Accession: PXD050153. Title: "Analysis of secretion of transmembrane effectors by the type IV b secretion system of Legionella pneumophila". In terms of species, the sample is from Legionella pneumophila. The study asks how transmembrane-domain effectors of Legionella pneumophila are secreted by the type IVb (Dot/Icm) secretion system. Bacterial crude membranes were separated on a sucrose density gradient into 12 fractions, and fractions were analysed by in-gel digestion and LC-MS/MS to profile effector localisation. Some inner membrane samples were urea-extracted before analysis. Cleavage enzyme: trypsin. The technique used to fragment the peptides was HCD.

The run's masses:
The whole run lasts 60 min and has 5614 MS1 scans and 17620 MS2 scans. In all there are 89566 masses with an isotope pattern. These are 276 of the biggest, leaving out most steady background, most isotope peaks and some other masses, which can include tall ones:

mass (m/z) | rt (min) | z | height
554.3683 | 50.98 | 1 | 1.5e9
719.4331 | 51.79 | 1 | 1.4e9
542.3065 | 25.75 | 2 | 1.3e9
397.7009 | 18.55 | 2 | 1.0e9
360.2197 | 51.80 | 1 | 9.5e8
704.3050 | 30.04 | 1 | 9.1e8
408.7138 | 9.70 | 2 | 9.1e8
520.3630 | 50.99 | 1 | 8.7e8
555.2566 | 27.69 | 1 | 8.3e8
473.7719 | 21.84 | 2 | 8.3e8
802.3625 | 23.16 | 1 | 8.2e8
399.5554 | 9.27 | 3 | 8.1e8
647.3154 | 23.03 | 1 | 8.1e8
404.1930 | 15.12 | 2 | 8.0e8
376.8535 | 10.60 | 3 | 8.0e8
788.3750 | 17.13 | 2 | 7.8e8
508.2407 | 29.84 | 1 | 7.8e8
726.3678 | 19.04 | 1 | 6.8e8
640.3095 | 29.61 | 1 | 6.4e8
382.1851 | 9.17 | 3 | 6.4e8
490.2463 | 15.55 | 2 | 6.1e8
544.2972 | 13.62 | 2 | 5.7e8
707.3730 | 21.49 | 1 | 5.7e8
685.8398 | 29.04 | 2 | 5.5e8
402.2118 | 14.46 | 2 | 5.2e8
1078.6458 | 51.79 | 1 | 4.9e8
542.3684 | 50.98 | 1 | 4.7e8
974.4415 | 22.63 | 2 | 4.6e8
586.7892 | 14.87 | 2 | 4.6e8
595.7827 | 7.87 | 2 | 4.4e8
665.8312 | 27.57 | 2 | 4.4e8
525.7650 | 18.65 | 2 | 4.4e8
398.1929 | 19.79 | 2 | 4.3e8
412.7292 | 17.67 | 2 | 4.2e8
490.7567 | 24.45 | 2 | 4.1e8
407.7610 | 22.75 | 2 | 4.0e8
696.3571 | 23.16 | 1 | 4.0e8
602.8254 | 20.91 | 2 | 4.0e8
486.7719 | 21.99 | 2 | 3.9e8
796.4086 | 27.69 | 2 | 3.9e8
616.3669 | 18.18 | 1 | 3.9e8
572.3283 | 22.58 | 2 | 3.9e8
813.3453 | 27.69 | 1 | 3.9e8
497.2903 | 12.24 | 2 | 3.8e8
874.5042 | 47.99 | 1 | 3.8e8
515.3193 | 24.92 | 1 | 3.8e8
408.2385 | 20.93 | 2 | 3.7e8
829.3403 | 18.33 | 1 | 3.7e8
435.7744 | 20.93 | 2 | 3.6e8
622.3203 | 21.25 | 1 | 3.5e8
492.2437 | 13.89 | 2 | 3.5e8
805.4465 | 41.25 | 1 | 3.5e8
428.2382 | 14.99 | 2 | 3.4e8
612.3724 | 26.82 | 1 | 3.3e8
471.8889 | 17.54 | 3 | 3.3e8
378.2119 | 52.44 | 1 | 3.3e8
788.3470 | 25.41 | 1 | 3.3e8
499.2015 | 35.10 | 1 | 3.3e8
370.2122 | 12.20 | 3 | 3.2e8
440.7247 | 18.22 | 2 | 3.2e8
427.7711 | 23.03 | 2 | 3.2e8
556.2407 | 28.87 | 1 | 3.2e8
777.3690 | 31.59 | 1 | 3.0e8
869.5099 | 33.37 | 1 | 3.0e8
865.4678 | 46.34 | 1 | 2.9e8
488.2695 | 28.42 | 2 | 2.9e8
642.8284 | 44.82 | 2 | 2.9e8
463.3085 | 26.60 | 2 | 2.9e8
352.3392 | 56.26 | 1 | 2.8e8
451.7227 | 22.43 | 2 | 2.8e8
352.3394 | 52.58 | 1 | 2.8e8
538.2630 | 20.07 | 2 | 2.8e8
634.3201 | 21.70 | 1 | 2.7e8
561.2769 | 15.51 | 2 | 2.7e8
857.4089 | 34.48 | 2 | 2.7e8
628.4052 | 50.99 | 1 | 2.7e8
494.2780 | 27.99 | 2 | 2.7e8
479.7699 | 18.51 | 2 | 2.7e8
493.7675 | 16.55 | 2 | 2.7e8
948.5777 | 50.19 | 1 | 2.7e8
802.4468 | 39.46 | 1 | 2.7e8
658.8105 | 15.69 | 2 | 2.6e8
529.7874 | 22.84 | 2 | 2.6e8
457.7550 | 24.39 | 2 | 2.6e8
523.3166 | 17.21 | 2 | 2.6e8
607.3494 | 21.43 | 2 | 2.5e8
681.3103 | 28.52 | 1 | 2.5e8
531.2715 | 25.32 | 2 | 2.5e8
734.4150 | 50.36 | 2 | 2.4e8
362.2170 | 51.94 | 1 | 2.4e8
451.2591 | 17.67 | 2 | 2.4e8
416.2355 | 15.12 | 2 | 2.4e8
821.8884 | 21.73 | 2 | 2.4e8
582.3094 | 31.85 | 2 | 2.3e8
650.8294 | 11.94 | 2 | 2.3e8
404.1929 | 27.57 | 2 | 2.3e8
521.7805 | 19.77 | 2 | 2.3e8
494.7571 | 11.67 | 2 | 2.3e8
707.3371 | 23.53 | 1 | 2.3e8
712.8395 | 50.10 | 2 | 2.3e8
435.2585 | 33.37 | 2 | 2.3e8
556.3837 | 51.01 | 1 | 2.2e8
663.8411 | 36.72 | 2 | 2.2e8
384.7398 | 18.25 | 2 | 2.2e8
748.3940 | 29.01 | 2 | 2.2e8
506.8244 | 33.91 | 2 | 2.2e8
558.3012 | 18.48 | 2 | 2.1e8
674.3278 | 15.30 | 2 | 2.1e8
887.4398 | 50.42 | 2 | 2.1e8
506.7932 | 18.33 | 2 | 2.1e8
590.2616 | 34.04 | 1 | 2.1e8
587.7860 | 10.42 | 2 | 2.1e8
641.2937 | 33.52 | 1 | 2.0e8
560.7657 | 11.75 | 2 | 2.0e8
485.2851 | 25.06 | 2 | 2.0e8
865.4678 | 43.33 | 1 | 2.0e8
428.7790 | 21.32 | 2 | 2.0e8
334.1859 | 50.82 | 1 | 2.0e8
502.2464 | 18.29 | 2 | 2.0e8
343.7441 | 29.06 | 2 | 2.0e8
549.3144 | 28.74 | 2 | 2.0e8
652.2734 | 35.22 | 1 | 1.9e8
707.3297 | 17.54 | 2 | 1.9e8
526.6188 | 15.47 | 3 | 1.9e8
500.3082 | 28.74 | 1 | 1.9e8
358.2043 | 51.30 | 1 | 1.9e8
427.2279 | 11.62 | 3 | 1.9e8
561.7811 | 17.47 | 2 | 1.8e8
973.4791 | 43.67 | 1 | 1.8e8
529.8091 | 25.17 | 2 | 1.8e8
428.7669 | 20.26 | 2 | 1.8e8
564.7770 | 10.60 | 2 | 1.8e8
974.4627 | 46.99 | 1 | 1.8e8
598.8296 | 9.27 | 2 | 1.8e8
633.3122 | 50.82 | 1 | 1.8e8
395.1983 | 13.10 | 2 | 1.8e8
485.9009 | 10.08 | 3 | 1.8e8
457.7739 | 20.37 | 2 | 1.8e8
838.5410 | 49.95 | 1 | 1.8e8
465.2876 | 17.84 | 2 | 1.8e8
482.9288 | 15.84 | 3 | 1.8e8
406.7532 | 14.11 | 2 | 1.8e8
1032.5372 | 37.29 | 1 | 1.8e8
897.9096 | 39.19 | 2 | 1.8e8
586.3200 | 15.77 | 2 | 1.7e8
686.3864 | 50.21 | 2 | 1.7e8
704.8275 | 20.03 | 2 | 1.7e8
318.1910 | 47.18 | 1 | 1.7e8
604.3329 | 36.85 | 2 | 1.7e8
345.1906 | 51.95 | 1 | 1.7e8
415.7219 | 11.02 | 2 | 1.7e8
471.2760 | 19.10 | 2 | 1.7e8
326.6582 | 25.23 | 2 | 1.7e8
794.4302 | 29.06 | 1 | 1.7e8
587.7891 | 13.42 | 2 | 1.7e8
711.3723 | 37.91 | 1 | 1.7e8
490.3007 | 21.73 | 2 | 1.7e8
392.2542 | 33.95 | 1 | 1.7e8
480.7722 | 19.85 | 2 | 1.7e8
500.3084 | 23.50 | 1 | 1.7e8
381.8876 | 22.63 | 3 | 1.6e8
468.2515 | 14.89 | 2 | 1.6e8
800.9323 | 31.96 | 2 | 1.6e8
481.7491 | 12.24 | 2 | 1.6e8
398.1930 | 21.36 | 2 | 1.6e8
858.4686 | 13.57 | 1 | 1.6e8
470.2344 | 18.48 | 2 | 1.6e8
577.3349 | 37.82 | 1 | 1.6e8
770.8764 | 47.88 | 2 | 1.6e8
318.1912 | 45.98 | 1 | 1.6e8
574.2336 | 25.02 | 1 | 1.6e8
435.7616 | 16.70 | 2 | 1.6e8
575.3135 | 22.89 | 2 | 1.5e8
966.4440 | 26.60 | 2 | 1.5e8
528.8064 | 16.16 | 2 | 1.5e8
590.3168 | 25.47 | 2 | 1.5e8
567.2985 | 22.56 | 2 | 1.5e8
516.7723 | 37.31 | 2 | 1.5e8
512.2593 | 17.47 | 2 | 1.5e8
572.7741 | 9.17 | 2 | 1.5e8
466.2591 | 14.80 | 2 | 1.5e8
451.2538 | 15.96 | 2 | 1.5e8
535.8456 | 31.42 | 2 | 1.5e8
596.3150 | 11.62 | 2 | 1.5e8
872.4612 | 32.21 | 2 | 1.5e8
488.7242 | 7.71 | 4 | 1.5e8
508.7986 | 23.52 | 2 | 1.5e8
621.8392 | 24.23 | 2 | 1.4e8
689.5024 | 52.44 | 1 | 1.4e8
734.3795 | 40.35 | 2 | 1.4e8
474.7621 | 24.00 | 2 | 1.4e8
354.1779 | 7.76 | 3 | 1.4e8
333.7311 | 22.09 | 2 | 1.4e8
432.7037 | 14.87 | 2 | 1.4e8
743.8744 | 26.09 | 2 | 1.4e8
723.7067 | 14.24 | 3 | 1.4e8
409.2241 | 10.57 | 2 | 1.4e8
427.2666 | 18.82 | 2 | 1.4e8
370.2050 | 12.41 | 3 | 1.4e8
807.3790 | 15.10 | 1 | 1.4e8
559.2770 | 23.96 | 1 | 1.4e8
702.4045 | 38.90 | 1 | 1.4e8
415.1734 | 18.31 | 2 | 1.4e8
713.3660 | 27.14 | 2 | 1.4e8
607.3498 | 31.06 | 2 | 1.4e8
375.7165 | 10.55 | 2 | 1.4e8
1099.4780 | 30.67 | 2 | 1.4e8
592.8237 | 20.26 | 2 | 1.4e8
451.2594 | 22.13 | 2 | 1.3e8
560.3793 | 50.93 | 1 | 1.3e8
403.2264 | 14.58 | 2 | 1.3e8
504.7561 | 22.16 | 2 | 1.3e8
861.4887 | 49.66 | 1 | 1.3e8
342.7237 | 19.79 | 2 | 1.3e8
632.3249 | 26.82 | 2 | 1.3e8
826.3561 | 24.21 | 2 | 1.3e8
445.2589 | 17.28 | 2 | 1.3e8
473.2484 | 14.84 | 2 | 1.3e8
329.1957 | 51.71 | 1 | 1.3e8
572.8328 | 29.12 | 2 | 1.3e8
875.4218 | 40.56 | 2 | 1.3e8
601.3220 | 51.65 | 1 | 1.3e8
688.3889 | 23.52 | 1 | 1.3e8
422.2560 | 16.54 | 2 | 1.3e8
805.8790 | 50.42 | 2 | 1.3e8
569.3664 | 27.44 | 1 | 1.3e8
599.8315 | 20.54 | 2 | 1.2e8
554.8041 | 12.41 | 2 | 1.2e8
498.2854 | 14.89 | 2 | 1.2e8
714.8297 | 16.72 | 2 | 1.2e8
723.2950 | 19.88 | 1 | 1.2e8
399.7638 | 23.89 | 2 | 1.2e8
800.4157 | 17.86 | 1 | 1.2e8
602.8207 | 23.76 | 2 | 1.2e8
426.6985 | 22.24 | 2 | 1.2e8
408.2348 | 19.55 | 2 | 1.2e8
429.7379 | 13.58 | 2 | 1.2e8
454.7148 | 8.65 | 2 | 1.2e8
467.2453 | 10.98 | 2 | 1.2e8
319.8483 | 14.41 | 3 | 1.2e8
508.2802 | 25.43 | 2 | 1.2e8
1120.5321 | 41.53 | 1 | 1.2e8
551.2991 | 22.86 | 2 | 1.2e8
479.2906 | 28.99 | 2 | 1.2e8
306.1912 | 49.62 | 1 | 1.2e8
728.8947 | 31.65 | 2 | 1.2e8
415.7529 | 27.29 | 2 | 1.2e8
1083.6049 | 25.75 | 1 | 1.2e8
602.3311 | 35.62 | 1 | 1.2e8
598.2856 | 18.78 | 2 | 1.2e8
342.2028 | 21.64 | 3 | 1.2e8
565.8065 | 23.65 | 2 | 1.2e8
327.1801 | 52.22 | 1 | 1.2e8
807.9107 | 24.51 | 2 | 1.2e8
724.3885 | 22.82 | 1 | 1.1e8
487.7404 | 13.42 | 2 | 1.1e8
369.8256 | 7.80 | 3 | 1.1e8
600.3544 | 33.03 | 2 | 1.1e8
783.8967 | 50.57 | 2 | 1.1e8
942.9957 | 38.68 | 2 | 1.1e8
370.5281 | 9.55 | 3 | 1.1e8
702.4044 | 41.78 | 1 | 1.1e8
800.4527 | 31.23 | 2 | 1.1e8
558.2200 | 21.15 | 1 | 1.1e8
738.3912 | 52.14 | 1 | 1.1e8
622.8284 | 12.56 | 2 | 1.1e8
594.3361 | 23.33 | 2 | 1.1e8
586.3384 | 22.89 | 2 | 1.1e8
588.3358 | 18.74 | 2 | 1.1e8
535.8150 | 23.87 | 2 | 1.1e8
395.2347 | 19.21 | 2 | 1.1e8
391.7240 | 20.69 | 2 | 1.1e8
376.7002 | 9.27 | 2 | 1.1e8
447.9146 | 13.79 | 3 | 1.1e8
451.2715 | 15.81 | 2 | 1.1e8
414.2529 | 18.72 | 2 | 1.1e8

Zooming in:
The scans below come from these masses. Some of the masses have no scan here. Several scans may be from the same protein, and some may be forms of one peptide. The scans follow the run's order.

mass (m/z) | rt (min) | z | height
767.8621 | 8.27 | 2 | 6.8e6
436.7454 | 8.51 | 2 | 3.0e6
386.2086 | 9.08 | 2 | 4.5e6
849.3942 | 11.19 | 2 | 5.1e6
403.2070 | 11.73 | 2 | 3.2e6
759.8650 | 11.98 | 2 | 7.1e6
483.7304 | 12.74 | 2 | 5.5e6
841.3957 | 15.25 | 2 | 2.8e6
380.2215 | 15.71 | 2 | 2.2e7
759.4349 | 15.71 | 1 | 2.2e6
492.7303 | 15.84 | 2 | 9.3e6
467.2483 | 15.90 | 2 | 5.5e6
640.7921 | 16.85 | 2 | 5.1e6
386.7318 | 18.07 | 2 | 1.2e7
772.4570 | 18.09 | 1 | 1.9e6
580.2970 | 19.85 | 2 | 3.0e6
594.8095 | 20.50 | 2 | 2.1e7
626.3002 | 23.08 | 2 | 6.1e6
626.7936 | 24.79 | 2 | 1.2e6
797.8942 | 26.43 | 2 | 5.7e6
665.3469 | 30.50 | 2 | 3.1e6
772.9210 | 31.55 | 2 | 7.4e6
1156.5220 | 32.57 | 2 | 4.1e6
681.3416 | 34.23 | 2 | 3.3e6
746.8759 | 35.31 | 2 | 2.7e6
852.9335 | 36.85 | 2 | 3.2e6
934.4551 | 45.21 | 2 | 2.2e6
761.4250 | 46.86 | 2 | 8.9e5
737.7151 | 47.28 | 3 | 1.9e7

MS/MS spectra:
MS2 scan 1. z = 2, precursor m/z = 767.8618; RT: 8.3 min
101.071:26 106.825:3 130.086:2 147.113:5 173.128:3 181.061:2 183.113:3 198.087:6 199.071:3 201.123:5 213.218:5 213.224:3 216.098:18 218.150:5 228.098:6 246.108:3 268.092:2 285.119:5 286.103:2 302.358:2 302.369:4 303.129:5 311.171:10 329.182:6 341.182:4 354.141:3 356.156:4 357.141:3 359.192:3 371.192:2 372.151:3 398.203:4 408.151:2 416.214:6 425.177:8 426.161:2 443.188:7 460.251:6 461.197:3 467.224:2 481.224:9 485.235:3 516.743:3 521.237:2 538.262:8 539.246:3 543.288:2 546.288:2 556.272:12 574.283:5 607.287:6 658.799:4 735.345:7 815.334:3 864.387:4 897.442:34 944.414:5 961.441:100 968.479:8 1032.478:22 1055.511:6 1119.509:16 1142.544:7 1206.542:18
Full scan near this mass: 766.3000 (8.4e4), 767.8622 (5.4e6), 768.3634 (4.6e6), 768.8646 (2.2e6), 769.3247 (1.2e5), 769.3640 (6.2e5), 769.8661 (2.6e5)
Peptide candidates:
#1 LSQSSAPEQM(ox)NQAK (confidence 99%)
Peak annotations: 147.113: y1, 218.150: y2, 460.251: y4, 607.287: y5, 735.345: y6, 864.387: y7, 961.441: y8, 481.224: y8^2, 1032.478: y9, 516.743: y9^2, 1119.509: y10, 1206.542: y11, 201.123: b2, 329.182: b3, 416.214: b4, 574.283: b6, 130.086: y1-NH3, 543.288: y5-CH4SO, 897.442: y8-CH4SO, 944.414: y8-NH3, 968.479: y9-CH4SO, 1055.511: y10-CH4SO, 1142.544: y11-CH4SO, 658.799: y12-H2O^2, 183.113: b2-H2O, 311.171: b3-H2O, 398.203: b4-H2O, 485.235: b5-H2O, 556.272: b6-H2O, 173.128: a2, 546.288: a6, 198.087: int SQ-H2O, 216.098: int SQ, 228.098: int SSA-H2O, 246.108: int SSA, 285.119: int SQS-H2O, 303.129: int SQS, 101.071: Imm-Q

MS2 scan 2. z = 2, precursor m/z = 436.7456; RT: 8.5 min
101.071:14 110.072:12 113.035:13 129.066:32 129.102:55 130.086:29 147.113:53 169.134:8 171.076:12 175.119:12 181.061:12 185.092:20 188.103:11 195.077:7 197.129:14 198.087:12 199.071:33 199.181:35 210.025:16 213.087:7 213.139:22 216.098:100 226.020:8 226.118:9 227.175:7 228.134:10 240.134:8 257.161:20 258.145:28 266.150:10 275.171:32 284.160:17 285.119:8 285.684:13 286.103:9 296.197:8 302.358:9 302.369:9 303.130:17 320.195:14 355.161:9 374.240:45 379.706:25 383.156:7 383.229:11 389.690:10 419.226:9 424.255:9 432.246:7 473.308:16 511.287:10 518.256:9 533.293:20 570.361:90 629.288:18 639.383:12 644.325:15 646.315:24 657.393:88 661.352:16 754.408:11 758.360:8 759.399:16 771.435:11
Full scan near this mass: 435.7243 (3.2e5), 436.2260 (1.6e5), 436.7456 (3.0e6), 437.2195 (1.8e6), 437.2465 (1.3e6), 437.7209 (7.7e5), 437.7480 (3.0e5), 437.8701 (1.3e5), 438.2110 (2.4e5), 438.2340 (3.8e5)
Peptide candidates:
#1 TNSPVVQK (confidence 99%)
Peak annotations: 147.113: y1, 275.171: y2, 374.240: y3, 473.308: y4, 570.361: y5, 285.684: y5^2, 657.393: y6, 771.435: y7, 216.098: b2, 303.130: b3, 129.102: y1-H2O, 130.086: y1-NH3, 257.161: y2-H2O, 258.145: y2-NH3, 639.383: y6-H2O, 320.195: y6-H2O^2, 754.408: y7-NH3, 198.087: b2-H2O, 199.071: b2-NH3, 285.119: b3-H2O, 286.103: b3-NH3, 383.156: b4-NH3, 188.103: a2, 169.134: int PV-CO, 185.092: int SP, 197.129: int PV, 228.134: int VQ, 266.150: int SPV-H2O, 284.160: int SPV, 296.197: int PVV, 383.229: int SPVV, 424.255: int PVVQ, 101.071: Imm-Q

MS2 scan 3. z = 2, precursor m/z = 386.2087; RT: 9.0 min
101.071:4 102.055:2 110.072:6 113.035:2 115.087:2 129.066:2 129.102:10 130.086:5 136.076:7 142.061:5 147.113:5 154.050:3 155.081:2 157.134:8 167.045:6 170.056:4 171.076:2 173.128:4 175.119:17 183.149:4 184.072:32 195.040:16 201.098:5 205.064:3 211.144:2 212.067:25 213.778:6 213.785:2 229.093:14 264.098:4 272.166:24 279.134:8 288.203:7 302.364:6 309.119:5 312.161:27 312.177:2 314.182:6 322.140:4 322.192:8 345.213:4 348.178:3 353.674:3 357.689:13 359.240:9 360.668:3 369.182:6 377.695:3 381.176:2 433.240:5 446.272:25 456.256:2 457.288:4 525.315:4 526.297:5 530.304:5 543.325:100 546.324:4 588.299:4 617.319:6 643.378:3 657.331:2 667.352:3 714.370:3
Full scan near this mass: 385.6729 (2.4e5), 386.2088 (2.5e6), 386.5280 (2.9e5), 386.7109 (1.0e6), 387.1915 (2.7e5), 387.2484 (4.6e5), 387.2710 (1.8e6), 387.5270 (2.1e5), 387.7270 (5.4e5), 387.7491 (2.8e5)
Peptide candidates:
#1 NNPSALR (confidence 99%)
Peak annotations: 175.119: y1, 288.203: y2, 359.240: y3, 446.272: y4, 543.325: y5, 272.166: y5^2, 229.093: b2, 525.315: y5-H2O, 526.297: y5-NH3, 212.067: b2-NH3, 309.119: b3-NH3, 201.098: a2, 377.695: parent-NH3^2

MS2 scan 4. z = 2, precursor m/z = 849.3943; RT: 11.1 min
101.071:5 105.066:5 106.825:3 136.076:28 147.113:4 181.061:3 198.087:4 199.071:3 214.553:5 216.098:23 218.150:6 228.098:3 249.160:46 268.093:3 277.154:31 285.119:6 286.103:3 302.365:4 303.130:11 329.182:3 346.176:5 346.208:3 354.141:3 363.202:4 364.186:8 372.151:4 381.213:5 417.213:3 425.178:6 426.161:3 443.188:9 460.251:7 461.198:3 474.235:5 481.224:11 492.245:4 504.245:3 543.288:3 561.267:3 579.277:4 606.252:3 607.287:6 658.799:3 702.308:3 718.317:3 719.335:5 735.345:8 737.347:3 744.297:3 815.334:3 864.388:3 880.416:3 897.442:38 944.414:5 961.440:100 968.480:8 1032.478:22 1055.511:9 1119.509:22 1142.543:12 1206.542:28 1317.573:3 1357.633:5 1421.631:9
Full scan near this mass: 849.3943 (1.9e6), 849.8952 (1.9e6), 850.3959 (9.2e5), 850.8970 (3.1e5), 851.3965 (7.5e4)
Compared with scan 1, this peptide measures about 163.07 Da heavier. The peaks in common include that scan's y5, y6, y7, y8, y8^2, y9, y10 and y11. Shifted by that mass: that scan's b2 to 364.186 (b3 here), b3 to 492.245 (b4 here), b4 to 579.277 (b5 here), b6 to 737.347 (b7 here).
Peptide candidates:
#1 YLSQSSAPEQM(ox)NQAK (confidence 99%)
Peak annotations: 147.113: y1, 218.150: y2, 346.208: y3, 460.251: y4, 607.287: y5, 735.345: y6, 864.388: y7, 961.440: y8, 481.224: y8^2, 1032.478: y9, 1119.509: y10, 1206.542: y11, 1421.631: y13, 277.154: b2, 364.186: b3, 492.245: b4, 579.277: b5, 737.347: b7, 329.182: y3-NH3, 543.288: y5-CH4SO, 718.317: y6-NH3, 897.442: y8-CH4SO, 944.414: y8-NH3, 968.480: y9-CH4SO, 1055.511: y10-CH4SO, 1142.543: y11-CH4SO, 1317.573: y12-NH3, 658.799: y12-H2O^2, 1357.633: y13-CH4SO, 702.308: y13-H2O^2, 346.176: b3-H2O, 474.235: b4-H2O, 561.267: b5-H2O, 719.335: b7-H2O, 249.160: a2, 198.087: int SQ-H2O, 216.098: int SQ, 285.119: int SQS-H2O, 303.130: int SQS, 744.297: int PEQM(ox)NQ, 101.071: Imm-Q, 136.076: Imm-Y

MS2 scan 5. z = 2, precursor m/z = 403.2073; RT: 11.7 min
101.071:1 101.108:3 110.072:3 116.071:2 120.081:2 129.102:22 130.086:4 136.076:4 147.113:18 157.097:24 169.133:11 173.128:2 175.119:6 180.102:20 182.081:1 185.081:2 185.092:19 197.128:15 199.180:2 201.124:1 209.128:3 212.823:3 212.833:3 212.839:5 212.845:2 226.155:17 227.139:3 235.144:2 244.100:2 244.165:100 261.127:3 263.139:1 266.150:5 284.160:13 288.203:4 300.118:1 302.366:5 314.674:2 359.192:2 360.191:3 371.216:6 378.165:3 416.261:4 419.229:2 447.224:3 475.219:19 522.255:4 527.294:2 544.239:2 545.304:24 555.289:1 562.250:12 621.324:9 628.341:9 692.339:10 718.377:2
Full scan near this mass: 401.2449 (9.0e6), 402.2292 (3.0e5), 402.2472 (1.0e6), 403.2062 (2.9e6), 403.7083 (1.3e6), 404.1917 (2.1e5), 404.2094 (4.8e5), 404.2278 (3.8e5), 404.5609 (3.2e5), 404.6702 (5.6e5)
Peptide candidates:
#1 SPVYDPK (confidence 99%)
Peak annotations: 147.113: y1, 244.165: y2, 359.192: y3, 522.255: y4, 621.324: y5, 718.377: y6, 185.092: b2, 284.160: b3, 447.224: b4, 562.250: b5, 129.102: y1-H2O, 130.086: y1-NH3, 226.155: y2-H2O, 227.139: y2-NH3, 266.150: b3-H2O, 544.239: b5-H2O, 157.097: a2, 419.229: a4, 169.133: int PV-CO, 197.128: int PV, 235.144: int VY-CO, 263.139: int VY, 360.191: int PVY, 378.165: int VYD, 475.219: int PVYD, 101.108: Imm-K, 136.076: Imm-Y

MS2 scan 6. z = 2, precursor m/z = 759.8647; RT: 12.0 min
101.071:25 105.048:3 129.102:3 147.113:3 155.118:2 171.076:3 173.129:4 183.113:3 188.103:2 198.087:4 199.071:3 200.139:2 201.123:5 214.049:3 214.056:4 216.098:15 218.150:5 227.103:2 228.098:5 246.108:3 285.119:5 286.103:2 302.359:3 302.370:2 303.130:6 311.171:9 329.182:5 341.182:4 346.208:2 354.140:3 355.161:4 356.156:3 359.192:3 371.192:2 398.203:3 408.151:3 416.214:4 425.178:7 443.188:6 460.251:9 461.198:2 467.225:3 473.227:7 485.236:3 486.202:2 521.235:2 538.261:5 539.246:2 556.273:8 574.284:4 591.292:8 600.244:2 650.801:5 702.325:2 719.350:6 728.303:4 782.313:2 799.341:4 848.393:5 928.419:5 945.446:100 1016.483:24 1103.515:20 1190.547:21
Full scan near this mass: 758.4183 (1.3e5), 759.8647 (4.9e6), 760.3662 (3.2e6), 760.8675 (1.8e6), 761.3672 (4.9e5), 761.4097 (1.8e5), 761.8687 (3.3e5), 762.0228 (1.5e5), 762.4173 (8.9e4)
Compared with scan 1, the neutral mass is about 15.99 Da lighter. The peaks in common include scan 1's b2, b3, b4, b6, y1, y2 and y4. Moved by the same mass, divided by the ion's charge: that scan's y5 to 591.292, y6 to 719.350, y7 to 848.393, y8 to 945.446, y8^2 to 473.227.
Peptide candidates:
#1 LSQSSAPEQMNQAK (confidence 99%)
Peak annotations: 147.113: y1, 218.150: y2, 346.208: y3, 460.251: y4, 591.292: y5, 719.350: y6, 848.393: y7, 945.446: y8, 473.227: y8^2, 1016.483: y9, 1103.515: y10, 1190.547: y11, 201.123: b2, 329.182: b3, 416.214: b4, 574.284: b6, 129.102: y1-H2O, 200.139: y2-H2O, 702.325: y6-NH3, 650.801: y12-H2O^2, 183.113: b2-H2O, 311.171: b3-H2O, 398.203: b4-H2O, 485.236: b5-H2O, 556.273: b6-H2O, 173.129: a2, 188.103: int SQ-CO, 198.087: int SQ-H2O, 216.098: int SQ, 227.103: int PE, 228.098: int SSA-H2O, 246.108: int SSA, 285.119: int SQS-H2O, 303.130: int SQS, 355.161: int PEQ, 486.202: int PEQM, 600.244: int PEQMN, 728.303: int PEQMNQ, 101.071: Imm-Q

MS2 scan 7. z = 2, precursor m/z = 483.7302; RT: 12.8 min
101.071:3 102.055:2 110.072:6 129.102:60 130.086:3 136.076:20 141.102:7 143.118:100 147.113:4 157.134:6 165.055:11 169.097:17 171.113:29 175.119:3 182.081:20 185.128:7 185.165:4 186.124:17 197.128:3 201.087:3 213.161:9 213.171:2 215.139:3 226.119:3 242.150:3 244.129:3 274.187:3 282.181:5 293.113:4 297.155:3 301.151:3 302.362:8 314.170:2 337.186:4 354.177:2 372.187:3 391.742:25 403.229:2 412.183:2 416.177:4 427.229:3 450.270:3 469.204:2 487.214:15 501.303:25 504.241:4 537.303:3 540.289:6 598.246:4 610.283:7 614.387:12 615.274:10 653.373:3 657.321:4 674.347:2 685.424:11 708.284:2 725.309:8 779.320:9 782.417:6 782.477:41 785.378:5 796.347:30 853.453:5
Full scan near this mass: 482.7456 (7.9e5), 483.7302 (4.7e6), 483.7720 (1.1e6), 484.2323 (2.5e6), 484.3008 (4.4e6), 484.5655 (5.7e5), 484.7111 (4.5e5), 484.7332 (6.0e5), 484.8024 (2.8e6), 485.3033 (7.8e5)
Peptide candidates:
#1 GLADKGDQY (confidence 99%)
Peak annotations: 182.081: y1, 610.283: y5, 725.309: y6, 796.347: y7, 171.113: b2, 242.150: b3, 657.321: b7, 785.378: b8, 293.113: y2-NH3, 708.284: y6-NH3, 779.320: y7-NH3, 143.118: a2, 301.151: int DKG, 372.187: int ADKG, 416.177: int DKGD, 101.071: Imm-Q, 136.076: Imm-Y

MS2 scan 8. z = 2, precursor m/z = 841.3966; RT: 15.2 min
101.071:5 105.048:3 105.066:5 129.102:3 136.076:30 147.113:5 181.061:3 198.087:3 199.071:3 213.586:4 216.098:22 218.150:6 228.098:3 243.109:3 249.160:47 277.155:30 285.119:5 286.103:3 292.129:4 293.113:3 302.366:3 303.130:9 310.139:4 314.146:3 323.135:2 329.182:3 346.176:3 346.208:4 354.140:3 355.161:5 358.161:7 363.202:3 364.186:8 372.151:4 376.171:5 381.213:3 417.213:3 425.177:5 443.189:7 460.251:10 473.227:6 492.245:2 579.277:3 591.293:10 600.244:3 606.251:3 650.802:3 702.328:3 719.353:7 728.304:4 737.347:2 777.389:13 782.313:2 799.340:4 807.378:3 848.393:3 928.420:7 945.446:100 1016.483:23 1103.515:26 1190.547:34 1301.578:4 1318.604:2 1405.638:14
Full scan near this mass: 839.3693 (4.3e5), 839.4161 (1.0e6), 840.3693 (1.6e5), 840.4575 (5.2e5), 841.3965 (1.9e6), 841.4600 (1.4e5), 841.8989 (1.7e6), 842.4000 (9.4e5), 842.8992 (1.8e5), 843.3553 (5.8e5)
Relative to scan 4, the neutral mass is about 16.00 Da lighter. Shared peaks include scan 4's b3, b4, b5, b7, y1, y2, y3 and y4. Moved by the same mass, divided by the ion's charge: scan 4's y5 to 591.293, y6 to 719.353, y7 to 848.393, y8 to 945.446, y8^2 to 473.227.
Peptide candidates:
#1 YLSQSSAPEQMNQAK (confidence 99%)
Peak annotations: 147.113: y1, 218.150: y2, 346.208: y3, 460.251: y4, 591.293: y5, 719.353: y6, 848.393: y7, 945.446: y8, 473.227: y8^2, 1016.483: y9, 1103.515: y10, 1190.547: y11, 1318.604: y12, 1405.638: y13, 277.155: b2, 364.186: b3, 492.245: b4, 579.277: b5, 737.347: b7, 129.102: y1-H2O, 329.182: y3-NH3, 702.328: y6-NH3, 928.420: y8-NH3, 1301.578: y12-NH3, 650.802: y12-H2O^2, 346.176: b3-H2O, 249.160: a2, 198.087: int SQ-H2O, 216.098: int SQ, 243.109: int NQ, 285.119: int SQS-H2O, 303.130: int SQS, 314.146: int NQA, 355.161: int PEQ, 600.244: int PEQMN, 728.304: int PEQMNQ, 101.071: Imm-Q, 136.076: Imm-Y

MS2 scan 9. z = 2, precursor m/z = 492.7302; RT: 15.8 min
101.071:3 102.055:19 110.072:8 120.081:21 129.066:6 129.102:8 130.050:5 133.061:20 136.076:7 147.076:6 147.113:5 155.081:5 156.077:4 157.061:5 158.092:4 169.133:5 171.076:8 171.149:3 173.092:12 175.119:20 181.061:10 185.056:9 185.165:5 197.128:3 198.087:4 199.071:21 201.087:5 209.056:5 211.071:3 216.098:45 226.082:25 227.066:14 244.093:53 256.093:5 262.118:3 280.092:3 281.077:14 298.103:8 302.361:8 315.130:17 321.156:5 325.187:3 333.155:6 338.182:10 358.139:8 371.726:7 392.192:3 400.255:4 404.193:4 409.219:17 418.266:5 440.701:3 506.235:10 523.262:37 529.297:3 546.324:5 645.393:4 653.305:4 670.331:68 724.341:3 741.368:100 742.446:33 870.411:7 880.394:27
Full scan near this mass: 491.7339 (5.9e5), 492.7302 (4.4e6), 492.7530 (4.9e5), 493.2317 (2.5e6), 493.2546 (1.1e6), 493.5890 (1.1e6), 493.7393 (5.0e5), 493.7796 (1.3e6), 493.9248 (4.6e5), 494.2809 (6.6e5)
Peptide candidates:
#1 NEAFNAYR (confidence 99%)
Peak annotations: 175.119: y1, 338.182: y2, 409.219: y3, 523.262: y4, 670.331: y5, 741.368: y6, 870.411: y7, 244.093: b2, 315.130: b3, 158.092: y1-NH3, 321.156: y2-NH3, 392.192: y3-NH3, 506.235: y4-NH3, 653.305: y5-NH3, 724.341: y6-NH3, 226.082: b2-H2O, 227.066: b2-NH3, 298.103: b3-NH3, 216.098: a2, 173.092: int EA-CO, 201.087: int EA, 262.118: int FN, 333.155: int AFN, 404.193: int AFNA, 102.055: Imm-E, 120.081: Imm-F, 136.076: Imm-Y

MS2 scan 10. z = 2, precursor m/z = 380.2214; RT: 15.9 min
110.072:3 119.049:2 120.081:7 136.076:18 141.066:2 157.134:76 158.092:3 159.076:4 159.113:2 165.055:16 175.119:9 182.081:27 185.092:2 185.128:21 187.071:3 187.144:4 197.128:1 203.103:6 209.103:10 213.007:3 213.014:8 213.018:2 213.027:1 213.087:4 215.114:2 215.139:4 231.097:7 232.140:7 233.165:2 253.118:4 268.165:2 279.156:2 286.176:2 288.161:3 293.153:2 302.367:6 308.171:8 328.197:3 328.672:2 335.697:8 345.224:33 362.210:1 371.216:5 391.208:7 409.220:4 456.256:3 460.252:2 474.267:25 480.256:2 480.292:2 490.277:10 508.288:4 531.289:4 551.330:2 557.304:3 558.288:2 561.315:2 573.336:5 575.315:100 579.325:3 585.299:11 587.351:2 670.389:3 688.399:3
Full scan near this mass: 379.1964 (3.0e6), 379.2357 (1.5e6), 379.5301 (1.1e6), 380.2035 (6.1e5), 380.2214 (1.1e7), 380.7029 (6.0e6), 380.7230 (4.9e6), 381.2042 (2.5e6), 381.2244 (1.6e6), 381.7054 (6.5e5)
Peptide candidates:
#1 ALTELGR (confidence 99%)
Peak annotations: 175.119: y1, 232.140: y2, 345.224: y3, 474.267: y4, 575.315: y5, 288.161: y5^2, 688.399: y6, 185.128: b2, 286.176: b3, 158.092: y1-NH3, 215.114: y2-NH3, 328.197: y3-NH3, 456.256: y4-H2O, 557.304: y5-H2O, 558.288: y5-NH3, 279.156: y5-H2O^2, 670.389: y6-H2O, 335.697: y6-H2O^2, 268.165: b3-H2O, 157.134: a2, 371.216: parent-H2O^2, 187.144: int LT-CO, 197.128: int LT-H2O, 203.103: int TE-CO, 213.087: int TE-H2O, 215.139: int LT, 231.097: int TE

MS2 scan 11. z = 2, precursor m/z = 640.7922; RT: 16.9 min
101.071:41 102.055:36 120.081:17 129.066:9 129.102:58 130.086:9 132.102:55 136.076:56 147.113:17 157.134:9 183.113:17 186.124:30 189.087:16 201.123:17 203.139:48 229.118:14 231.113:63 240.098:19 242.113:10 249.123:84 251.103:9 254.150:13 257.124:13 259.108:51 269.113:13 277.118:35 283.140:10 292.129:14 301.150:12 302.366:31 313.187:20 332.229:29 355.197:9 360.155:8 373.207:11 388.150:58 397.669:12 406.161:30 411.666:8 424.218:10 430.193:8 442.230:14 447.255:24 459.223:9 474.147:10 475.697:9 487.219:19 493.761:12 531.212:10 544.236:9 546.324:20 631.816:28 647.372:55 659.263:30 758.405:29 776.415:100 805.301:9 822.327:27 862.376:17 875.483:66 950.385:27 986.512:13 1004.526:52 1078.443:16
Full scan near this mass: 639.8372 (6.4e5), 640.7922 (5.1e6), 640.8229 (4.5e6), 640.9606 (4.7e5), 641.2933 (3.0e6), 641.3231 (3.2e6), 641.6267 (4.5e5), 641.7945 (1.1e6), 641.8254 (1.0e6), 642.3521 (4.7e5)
Peptide candidates:
#1 GKDENDYQQAL (confidence 99%)
Peak annotations: 132.102: y1, 203.139: y2, 186.124: b2, 301.150: b3, 430.193: b4, 544.236: b5, 659.263: b6, 822.327: b7, 411.666: b7^2, 950.385: b8, 475.697: b8^2, 1078.443: b9, 313.187: y3-H2O, 442.230: y4-NH3, 283.140: b3-H2O, 805.301: b7-NH3, 531.212: b9-NH3^2, 474.147: int DEND, 101.071: Imm-Q, 102.055: Imm-E, 136.076: Imm-Y

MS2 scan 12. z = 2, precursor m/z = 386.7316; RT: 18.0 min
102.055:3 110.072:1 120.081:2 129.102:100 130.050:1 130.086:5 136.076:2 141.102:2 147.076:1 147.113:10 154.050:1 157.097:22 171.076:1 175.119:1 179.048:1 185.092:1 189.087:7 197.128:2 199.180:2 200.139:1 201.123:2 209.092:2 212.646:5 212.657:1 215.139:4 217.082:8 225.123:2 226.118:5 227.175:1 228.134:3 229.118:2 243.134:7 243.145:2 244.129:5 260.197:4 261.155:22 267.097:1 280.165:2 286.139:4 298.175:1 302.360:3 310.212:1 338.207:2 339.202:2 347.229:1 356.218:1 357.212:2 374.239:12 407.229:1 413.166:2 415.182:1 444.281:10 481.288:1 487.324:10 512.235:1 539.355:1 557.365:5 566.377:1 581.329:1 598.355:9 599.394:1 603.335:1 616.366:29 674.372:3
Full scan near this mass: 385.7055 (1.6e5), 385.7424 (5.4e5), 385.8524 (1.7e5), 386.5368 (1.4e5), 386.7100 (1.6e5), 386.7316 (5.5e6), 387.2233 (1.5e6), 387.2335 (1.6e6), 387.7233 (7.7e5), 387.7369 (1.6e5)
Peptide candidates:
#1 GVELLNK (confidence 98%)
Peak annotations: 147.113: y1, 261.155: y2, 374.239: y3, 487.324: y4, 616.366: y5, 157.097: b2, 286.139: b3, 130.086: y1-NH3, 243.145: y2-H2O, 244.129: y2-NH3, 357.212: y3-NH3, 598.355: y5-H2O, 129.102: a2, 199.180: int LL-CO, 200.139: int LN-CO, 201.123: int VE-CO, 215.139: int EL-CO, 225.123: int EL-H2O, 227.175: int LL, 228.134: int LN, 229.118: int VE, 243.134: int EL, 338.207: int ELL-H2O, 356.218: int ELL, 102.055: Imm-E

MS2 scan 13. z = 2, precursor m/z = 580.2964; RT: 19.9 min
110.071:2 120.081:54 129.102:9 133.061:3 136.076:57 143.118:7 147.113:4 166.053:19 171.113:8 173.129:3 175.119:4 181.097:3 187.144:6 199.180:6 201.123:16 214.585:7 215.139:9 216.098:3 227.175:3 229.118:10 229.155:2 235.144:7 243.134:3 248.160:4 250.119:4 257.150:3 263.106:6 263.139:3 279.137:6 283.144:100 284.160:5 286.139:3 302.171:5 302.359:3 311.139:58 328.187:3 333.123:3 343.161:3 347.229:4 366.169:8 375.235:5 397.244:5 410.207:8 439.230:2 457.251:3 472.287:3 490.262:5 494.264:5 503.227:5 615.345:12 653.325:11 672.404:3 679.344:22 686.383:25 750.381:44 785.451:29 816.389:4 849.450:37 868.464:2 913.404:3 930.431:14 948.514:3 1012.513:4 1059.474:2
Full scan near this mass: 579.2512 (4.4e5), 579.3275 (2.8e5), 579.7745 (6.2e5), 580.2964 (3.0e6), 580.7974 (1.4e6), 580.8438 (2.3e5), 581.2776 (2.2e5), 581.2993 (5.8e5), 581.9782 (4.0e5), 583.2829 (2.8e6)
Peptide candidates:
#1 FYVAGQM(ox)VTK (confidence 99%)
Peak annotations: 147.113: y1, 248.160: y2, 347.229: y3, 494.264: y4, 679.344: y6, 750.381: y7, 849.450: y8, 1012.513: y9, 311.139: b2, 410.207: b3, 129.102: y1-H2O, 615.345: y6-CH4SO, 686.383: y7-CH4SO, 785.451: y8-CH4SO, 948.514: y9-CH4SO, 283.144: a2, 143.118: int VA-CO, 171.113: int VA, 173.129: int VT-CO, 201.123: int VT, 235.144: int YV-CO, 263.139: int YV, 333.123: int GQM(ox), 120.081: Imm-F, 136.076: Imm-Y

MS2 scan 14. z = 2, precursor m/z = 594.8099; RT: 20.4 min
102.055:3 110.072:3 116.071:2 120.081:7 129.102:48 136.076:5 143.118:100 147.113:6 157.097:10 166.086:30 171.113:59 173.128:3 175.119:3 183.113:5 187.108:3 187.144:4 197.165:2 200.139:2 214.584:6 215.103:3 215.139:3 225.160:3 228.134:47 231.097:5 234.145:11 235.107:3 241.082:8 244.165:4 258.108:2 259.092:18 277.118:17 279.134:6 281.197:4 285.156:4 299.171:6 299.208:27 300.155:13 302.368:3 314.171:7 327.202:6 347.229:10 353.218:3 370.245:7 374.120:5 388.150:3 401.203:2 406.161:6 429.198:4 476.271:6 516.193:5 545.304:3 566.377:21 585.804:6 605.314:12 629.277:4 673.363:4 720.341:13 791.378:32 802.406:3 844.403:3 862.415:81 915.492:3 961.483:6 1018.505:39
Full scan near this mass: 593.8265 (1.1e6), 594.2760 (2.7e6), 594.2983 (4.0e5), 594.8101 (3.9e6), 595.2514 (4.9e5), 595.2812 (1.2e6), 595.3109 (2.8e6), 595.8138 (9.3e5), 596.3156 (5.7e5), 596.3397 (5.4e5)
Peptide candidates:
#1 GIGVAADEELSK (confidence 99%)
Peak annotations: 147.113: y1, 234.145: y2, 347.229: y3, 476.271: y4, 605.314: y5, 720.341: y6, 791.378: y7, 862.415: y8, 961.483: y9, 1018.505: y10, 171.113: b2, 228.134: b3, 327.202: b4, 129.102: y1-H2O, 844.403: y8-H2O, 143.118: a2, 200.139: a3, 299.208: a4, 585.804: parent-H2O^2, 157.097: int GV, 231.097: int EE-CO, 241.082: int EE-H2O, 258.108: int AAD, 259.092: int EE, 299.171: int GVAA, 374.120: int DEE, 102.055: Imm-E

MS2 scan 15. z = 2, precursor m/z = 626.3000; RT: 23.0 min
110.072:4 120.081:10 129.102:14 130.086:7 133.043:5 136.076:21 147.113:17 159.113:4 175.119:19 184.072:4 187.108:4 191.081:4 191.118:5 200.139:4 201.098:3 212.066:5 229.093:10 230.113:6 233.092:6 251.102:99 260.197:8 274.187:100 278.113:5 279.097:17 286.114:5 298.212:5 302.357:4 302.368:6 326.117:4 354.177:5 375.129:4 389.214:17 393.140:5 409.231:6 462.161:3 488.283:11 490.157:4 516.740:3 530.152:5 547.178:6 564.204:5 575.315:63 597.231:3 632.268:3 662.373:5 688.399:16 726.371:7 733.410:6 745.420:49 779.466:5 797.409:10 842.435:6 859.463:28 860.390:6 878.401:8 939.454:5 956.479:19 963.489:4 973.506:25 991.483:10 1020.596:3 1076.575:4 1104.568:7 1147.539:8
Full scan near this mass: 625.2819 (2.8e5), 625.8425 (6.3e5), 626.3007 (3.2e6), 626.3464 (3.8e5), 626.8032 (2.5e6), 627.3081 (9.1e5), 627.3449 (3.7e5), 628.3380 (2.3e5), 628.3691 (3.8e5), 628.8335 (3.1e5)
Peptide candidates:
#1 DYNNGLSVDVR (confidence 99%)
Peak annotations: 175.119: y1, 274.187: y2, 389.214: y3, 488.283: y4, 575.315: y5, 688.399: y6, 745.420: y7, 859.463: y8, 973.506: y9, 279.097: b2, 393.140: b3, 564.204: b5, 842.435: y8-NH3, 956.479: y9-NH3, 375.129: b3-H2O, 490.157: b4-NH3, 547.178: b5-NH3, 251.102: a2, 159.113: int SV-CO, 187.108: int SV, 201.098: int NN-CO, 229.093: int NN, 278.113: int YN, 286.114: int NNG, 136.076: Imm-Y

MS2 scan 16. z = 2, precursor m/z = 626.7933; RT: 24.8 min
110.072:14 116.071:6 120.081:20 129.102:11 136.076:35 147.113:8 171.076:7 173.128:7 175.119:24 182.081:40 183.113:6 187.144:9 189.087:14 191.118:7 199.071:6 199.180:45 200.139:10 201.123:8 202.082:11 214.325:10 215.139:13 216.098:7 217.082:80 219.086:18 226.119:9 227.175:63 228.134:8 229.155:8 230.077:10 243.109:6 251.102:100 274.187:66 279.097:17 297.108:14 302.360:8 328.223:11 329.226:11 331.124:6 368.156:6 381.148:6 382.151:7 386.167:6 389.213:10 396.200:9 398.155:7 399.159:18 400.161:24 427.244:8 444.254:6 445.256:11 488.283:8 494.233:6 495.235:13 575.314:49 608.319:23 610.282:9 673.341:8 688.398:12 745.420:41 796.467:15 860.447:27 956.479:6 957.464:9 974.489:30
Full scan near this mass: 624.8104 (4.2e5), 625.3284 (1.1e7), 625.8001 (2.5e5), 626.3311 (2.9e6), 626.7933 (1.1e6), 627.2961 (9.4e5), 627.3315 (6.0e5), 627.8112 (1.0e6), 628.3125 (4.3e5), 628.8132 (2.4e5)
Relative to scan 15, the neutral mass is about 0.99 Da heavier. The peaks in common include scan 15's b2, y1, y2, y3, y4, y5, y6 and y7. Moved by the same mass: scan 15's y8 to 860.447, y9 to 974.489.
Peptide candidates:
#1 DYNN(deam)GLSVDVR (confidence 99%)
Peak annotations: 175.119: y1, 274.187: y2, 389.213: y3, 488.283: y4, 575.314: y5, 688.398: y6, 745.420: y7, 860.447: y8, 974.489: y9, 279.097: b2, 956.479: y9-H2O, 957.464: y9-NH3, 251.102: a2, 136.076: Imm-Y

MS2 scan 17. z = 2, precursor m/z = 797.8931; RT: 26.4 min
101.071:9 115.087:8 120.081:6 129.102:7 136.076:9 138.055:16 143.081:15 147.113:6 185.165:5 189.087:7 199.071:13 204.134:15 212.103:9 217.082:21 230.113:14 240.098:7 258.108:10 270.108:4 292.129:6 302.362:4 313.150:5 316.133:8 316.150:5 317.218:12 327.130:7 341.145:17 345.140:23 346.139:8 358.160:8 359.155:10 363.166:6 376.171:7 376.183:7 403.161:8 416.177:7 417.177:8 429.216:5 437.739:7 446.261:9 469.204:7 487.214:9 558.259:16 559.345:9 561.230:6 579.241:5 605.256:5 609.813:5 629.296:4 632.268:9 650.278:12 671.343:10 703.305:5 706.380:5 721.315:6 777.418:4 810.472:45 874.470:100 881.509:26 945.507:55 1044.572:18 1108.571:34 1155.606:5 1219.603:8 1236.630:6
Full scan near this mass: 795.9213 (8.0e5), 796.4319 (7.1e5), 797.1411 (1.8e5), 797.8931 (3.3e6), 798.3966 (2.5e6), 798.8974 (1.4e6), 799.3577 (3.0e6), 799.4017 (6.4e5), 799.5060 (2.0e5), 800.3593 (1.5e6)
Peptide candidates:
#1 AASEQYAPAM(ox)LELGK (confidence 99%)
Peak annotations: 147.113: y1, 204.134: y2, 317.218: y3, 446.261: y4, 559.345: y5, 706.380: y6, 777.418: y7, 874.470: y8, 437.739: y8^2, 945.507: y9, 1108.571: y10, 1236.630: y11, 143.081: b2, 230.113: b3, 359.155: b4, 487.214: b5, 650.278: b6, 721.315: b7, 129.102: y1-H2O, 810.472: y8-CH4SO, 881.509: y9-CH4SO, 1044.572: y10-CH4SO, 1219.603: y11-NH3, 609.813: y11-H2O^2, 212.103: b3-H2O, 341.145: b4-H2O, 469.204: b5-H2O, 632.268: b6-H2O, 703.305: b7-H2O, 115.087: a2, 189.087: int SE-CO, 199.071: int SE-H2O, 217.082: int SE, 240.098: int EQ-H2O, 258.108: int EQ, 292.129: int QY, 316.133: int PAM(ox), 327.130: int SEQ-H2O, 345.140: int SEQ, 363.166: int QYA, 416.177: int ASEQ, 429.216: int PAM(ox)L, 558.259: int PAM(ox)LE, 671.343: int PAM(ox)LEL, 101.071: Imm-Q, 136.076: Imm-Y

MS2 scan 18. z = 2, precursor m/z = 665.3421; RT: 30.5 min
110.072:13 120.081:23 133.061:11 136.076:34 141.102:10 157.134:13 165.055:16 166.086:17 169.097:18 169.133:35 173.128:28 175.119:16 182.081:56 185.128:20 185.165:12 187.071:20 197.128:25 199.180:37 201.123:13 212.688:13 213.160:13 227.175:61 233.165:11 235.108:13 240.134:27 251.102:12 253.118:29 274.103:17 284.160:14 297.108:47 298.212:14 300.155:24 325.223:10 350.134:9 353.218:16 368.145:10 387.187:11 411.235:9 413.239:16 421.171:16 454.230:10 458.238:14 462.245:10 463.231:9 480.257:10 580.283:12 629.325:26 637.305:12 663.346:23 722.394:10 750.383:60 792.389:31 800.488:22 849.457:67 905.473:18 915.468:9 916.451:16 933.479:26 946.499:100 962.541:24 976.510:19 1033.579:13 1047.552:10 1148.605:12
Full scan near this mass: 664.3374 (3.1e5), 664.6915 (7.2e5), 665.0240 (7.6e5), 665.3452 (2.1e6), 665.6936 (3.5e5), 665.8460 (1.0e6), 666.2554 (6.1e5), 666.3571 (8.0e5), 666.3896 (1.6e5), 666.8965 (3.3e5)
Peptide candidates:
#1 LGNSHAGIVLADY (confidence 99%)
Peak annotations: 182.081: y1, 297.108: y2, 368.145: y3, 580.283: b6, 637.305: b7, 750.383: b8, 849.457: b9, 962.541: b10, 1033.579: b11, 1148.605: b12, 350.134: y3-H2O, 722.394: a8, 300.155: int LAD, 110.072: Imm-H, 136.076: Imm-Y

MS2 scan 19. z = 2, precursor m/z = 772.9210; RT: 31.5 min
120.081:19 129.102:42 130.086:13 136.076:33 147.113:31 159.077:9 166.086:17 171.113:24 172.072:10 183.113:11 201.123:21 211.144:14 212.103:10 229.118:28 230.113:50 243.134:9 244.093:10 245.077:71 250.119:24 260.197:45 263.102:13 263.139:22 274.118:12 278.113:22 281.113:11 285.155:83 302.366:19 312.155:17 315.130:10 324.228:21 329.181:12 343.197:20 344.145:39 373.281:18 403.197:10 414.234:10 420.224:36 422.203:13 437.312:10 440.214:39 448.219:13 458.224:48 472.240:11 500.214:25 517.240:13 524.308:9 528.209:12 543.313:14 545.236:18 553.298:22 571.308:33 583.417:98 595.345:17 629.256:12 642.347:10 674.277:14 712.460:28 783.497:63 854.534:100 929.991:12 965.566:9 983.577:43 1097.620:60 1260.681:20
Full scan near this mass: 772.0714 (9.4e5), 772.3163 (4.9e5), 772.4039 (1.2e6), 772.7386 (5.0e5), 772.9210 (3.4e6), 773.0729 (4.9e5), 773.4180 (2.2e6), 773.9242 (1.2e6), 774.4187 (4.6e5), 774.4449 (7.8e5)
Peptide candidates:
#1 LGNYNEAAEPLIIK (confidence 99%)
Peak annotations: 147.113: y1, 260.197: y2, 373.281: y3, 583.417: y5, 712.460: y6, 783.497: y7, 854.534: y8, 983.577: y9, 1097.620: y10, 1260.681: y11, 171.113: b2, 285.155: b3, 448.219: b4, 129.102: y1-H2O, 130.086: y1-NH3, 965.566: y9-H2O, 545.236: b5-NH3, 674.277: b6-NH3, 420.224: a4, 172.072: int GN, 211.144: int PL, 244.093: int NE, 250.119: int NY-CO, 278.113: int NY, 315.130: int NEA, 324.228: int PLI, 437.312: int PLII, 136.076: Imm-Y

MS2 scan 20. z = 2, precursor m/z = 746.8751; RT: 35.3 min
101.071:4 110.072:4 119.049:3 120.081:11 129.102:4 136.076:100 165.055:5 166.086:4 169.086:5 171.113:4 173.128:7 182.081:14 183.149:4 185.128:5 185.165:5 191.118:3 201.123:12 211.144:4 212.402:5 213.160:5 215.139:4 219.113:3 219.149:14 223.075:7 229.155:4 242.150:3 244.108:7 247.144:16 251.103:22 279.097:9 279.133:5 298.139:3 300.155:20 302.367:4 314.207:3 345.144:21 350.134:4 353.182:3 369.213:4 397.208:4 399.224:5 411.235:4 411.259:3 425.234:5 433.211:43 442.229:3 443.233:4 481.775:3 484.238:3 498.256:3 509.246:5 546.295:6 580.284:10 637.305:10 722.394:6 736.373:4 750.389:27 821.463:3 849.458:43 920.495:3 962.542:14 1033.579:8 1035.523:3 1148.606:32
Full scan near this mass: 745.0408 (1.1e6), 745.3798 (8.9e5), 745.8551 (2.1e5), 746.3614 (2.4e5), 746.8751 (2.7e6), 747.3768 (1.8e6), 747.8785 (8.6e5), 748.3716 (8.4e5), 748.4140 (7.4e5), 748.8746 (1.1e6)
Compared with scan 18, the neutral mass is about 163.07 Da heavier. Shared peaks include that scan's b6, b7, b8, b9, b10, b11, b12 and y1.
Peptide candidates:
#1 LGNSHAGIVLADYY (confidence 99%)
Peak annotations: 182.081: y1, 345.144: y2, 171.113: b2, 509.246: b5, 580.284: b6, 637.305: b7, 750.389: b8, 849.458: b9, 425.234: b9^2, 962.542: b10, 481.775: b10^2, 1033.579: b11, 1148.606: b12, 722.394: a8, 821.463: a9, 185.128: int LA, 185.165: int IV-CO, 213.160: int IV, 242.150: int AGI, 251.103: int DY-CO, 279.097: int DY, 300.155: int LAD, 350.134: int ADY, 399.224: int VLAD, 110.072: Imm-H, 136.076: Imm-Y

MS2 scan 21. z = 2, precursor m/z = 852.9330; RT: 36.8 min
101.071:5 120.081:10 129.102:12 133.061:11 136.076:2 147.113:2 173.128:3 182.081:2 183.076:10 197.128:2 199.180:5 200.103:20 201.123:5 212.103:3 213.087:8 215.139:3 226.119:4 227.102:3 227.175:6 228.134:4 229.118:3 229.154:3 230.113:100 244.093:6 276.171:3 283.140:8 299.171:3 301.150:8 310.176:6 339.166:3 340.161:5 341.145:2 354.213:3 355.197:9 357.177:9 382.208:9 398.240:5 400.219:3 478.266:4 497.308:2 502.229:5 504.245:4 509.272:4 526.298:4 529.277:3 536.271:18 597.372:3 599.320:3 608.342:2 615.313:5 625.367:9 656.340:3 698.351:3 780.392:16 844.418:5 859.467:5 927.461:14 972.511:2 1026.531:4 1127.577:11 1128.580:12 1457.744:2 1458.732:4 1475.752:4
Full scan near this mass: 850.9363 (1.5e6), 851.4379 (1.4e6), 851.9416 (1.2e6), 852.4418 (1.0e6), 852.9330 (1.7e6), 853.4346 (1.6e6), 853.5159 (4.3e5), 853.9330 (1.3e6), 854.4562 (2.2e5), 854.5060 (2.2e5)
Peptide candidates:
#1 QDIFKPQFELTQPN (confidence 80%)
#2 something unlisted (confidence 20%)
Peak annotations: 133.061: y1, 230.113: y2, 244.093: b2, 357.177: b3, 504.245: b4, 1475.752: b12, 212.103: y2-H2O, 213.087: y2-NH3, 340.161: y3-H2O, 341.145: y3-NH3, 780.392: y13-NH3^2, 339.166: b3-H2O, 615.313: b5-NH3, 1457.744: b12-H2O, 1458.732: b12-NH3, 101.071: a1, 844.418: parent-NH3^2, 197.128: int LT-H2O, 201.123: int DI-CO, 215.139: int LT, 226.119: int PQ, 229.118: int DI, 276.171: int FK, 354.213: int KPQ, 502.229: int PQFE, 120.081: Imm-F

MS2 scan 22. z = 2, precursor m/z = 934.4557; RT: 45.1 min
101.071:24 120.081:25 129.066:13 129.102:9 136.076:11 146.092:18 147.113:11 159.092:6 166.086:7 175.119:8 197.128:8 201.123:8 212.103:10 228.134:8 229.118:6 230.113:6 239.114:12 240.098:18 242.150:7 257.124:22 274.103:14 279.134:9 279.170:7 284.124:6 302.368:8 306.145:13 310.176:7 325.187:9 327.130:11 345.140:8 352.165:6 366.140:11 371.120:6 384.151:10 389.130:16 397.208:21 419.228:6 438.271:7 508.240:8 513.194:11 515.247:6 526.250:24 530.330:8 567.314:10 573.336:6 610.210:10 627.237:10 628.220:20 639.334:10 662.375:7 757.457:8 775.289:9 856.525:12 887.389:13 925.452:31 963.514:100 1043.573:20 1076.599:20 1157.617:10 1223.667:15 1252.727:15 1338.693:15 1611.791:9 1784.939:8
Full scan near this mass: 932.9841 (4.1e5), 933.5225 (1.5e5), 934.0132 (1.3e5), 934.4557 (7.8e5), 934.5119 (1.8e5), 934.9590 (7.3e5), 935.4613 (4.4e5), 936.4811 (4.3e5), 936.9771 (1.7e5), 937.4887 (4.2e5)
Peptide candidates:
#1 QQSGEDFLPNLIESYK (confidence 99%)
Peak annotations: 147.113: y1, 310.176: y2, 397.208: y3, 526.250: y4, 639.334: y5, 963.514: y8, 1076.599: y9, 1223.667: y10, 1338.693: y11, 1611.791: y14, 257.124: b2, 129.102: y1-H2O, 508.240: y4-H2O, 239.114: b2-H2O, 240.098: b2-NH3, 327.130: b3-NH3, 384.151: b4-NH3, 513.194: b5-NH3, 627.237: b6-H2O, 628.220: b6-NH3, 775.289: b7-NH3, 887.389: b8-H2O, 101.071: a1, 925.452: parent-H2O^2, 212.103: int PN, 228.134: int NL, 274.103: int SGE, 325.187: int LPN, 389.130: int SGED, 438.271: int LPNL, 567.314: int PNLIE, 120.081: Imm-F, 136.076: Imm-Y

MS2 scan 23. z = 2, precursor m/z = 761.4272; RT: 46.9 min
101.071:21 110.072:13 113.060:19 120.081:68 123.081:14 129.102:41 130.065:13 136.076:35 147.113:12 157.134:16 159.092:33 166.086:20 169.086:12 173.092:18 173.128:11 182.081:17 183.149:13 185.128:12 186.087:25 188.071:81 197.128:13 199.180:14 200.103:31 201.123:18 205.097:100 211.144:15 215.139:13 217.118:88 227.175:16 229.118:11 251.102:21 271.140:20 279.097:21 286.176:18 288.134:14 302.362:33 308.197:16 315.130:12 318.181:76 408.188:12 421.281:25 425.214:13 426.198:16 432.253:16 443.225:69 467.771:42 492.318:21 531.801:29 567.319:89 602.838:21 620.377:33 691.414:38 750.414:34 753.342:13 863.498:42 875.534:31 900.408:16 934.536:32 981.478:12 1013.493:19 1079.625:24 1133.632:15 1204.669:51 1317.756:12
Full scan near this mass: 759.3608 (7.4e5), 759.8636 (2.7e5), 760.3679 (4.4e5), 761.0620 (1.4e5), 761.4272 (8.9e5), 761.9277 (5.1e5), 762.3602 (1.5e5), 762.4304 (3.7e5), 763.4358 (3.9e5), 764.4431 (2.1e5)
Peptide candidates:
#1 KNAEPPLLAQAALW (confidence 99%)
Peak annotations: 205.097: y1, 318.181: y2, 1079.625: y10, 443.225: b4, 750.414: b7, 863.498: b8, 432.253: b8^2, 934.536: b9, 467.771: b9^2, 531.801: b10^2, 1133.632: b11, 567.319: b11^2, 1204.669: b12, 602.838: b12^2, 1317.756: b13, 425.214: b4-H2O, 426.198: b4-NH3, 157.134: int LA-CO, 183.149: int PL-CO, 185.128: int LA, 186.087: int NA, 199.180: int LL-CO, 200.103: int AQ, 211.144: int PL, 227.175: int LL, 271.140: int AQA, 308.197: int PPL, 315.130: int NAE, 421.281: int PPLL, 492.318: int PPLLA, 620.377: int PPLLAQ, 101.071: Imm-Q, 159.092: Imm-W

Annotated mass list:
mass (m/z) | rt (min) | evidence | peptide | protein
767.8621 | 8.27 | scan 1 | LSQSSAPEQM(ox)NQAK | Enhanced entry protein EnhC (A0AAN5SZC6)
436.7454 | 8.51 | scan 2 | TNSPVVQK | Enhanced entry protein EnhC (A0AAN5SZC6)
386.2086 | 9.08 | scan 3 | NNPSALR | Enhanced entry protein EnhC (A0AAN5SZC6)
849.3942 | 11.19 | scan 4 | YLSQSSAPEQM(ox)NQAK | Enhanced entry protein EnhC (A0AAN5SZC6)
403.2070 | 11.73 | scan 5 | SPVYDPK | Enhanced entry protein EnhC (A0AAN5SZC6)
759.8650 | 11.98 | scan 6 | LSQSSAPEQMNQAK | Enhanced entry protein EnhC (A0AAN5SZC6)
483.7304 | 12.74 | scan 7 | GLADKGDQY | Enhanced entry protein EnhC (A0AAN5SZC6)
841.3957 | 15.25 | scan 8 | YLSQSSAPEQMNQAK | Enhanced entry protein EnhC (A0AAN5SZC6)
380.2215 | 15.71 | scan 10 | ALTELGR | Enhanced entry protein EnhC (A0AAN5SZC6)
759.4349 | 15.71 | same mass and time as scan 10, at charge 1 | ALTELGR | Enhanced entry protein EnhC (A0AAN5SZC6)
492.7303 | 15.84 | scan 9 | NEAFNAYR | Enhanced entry protein EnhC (A0AAN5SZC6)
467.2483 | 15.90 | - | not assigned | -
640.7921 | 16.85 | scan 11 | GKDENDYQQAL | Enhanced entry protein EnhC (A0AAN5SZC6)
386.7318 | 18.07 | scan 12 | GVELLNK | Enhanced entry protein EnhC (A0AAN5SZC6)
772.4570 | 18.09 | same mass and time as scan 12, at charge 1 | GVELLNK | Enhanced entry protein EnhC (A0AAN5SZC6)
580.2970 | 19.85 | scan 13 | FYVAGQM(ox)VTK | Enhanced entry protein EnhC (A0AAN5SZC6)
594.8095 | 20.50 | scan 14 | GIGVAADEELSK | Enhanced entry protein EnhC (A0AAN5SZC6)
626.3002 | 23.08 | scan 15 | DYNNGLSVDVR | Enhanced entry protein EnhC (A0AAN5SZC6)
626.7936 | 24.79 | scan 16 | DYNN(deam)GLSVDVR | Enhanced entry protein EnhC (A0AAN5SZC6)
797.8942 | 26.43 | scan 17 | AASEQYAPAM(ox)LELGK | Enhanced entry protein EnhC (A0AAN5SZC6)
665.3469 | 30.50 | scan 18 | LGNSHAGIVLADY | Enhanced entry protein EnhC (A0AAN5SZC6)
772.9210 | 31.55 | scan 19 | LGNYNEAAEPLIIK | Enhanced entry protein EnhC (A0AAN5SZC6)
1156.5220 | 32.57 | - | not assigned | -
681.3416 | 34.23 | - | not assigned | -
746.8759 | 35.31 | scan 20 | LGNSHAGIVLADYY | Enhanced entry protein EnhC (A0AAN5SZC6)
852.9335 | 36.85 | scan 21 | QDIFKPQFELTQPN (uncertain) | Enhanced entry protein EnhC (A0AAN5SZC6), if the peptide is right
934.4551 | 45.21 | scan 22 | QQSGEDFLPNLIESYK | Enhanced entry protein EnhC (A0AAN5SZC6)
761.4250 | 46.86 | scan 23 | KNAEPPLLAQAALW | Enhanced entry protein EnhC (A0AAN5SZC6)
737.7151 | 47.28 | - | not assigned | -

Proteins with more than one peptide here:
- Scans 1, 2, 3, 4, 5, 6, 7, 8, 9, 10, 11, 12, 13, 14, 15, 16, 17, 18, 19, 20, 22 and 23: 19 peptides of Enhanced entry protein EnhC (JBJ86_00680, A0AAN5SZC6). These scans cover residues 22-43, 190-206, 211-232, 270-276, 304-315, 327-340, 364-370, 439-446, 548-558, 626-636, 772-815 and 820-828 of its 1200 residues. Scan 21 may belong here too.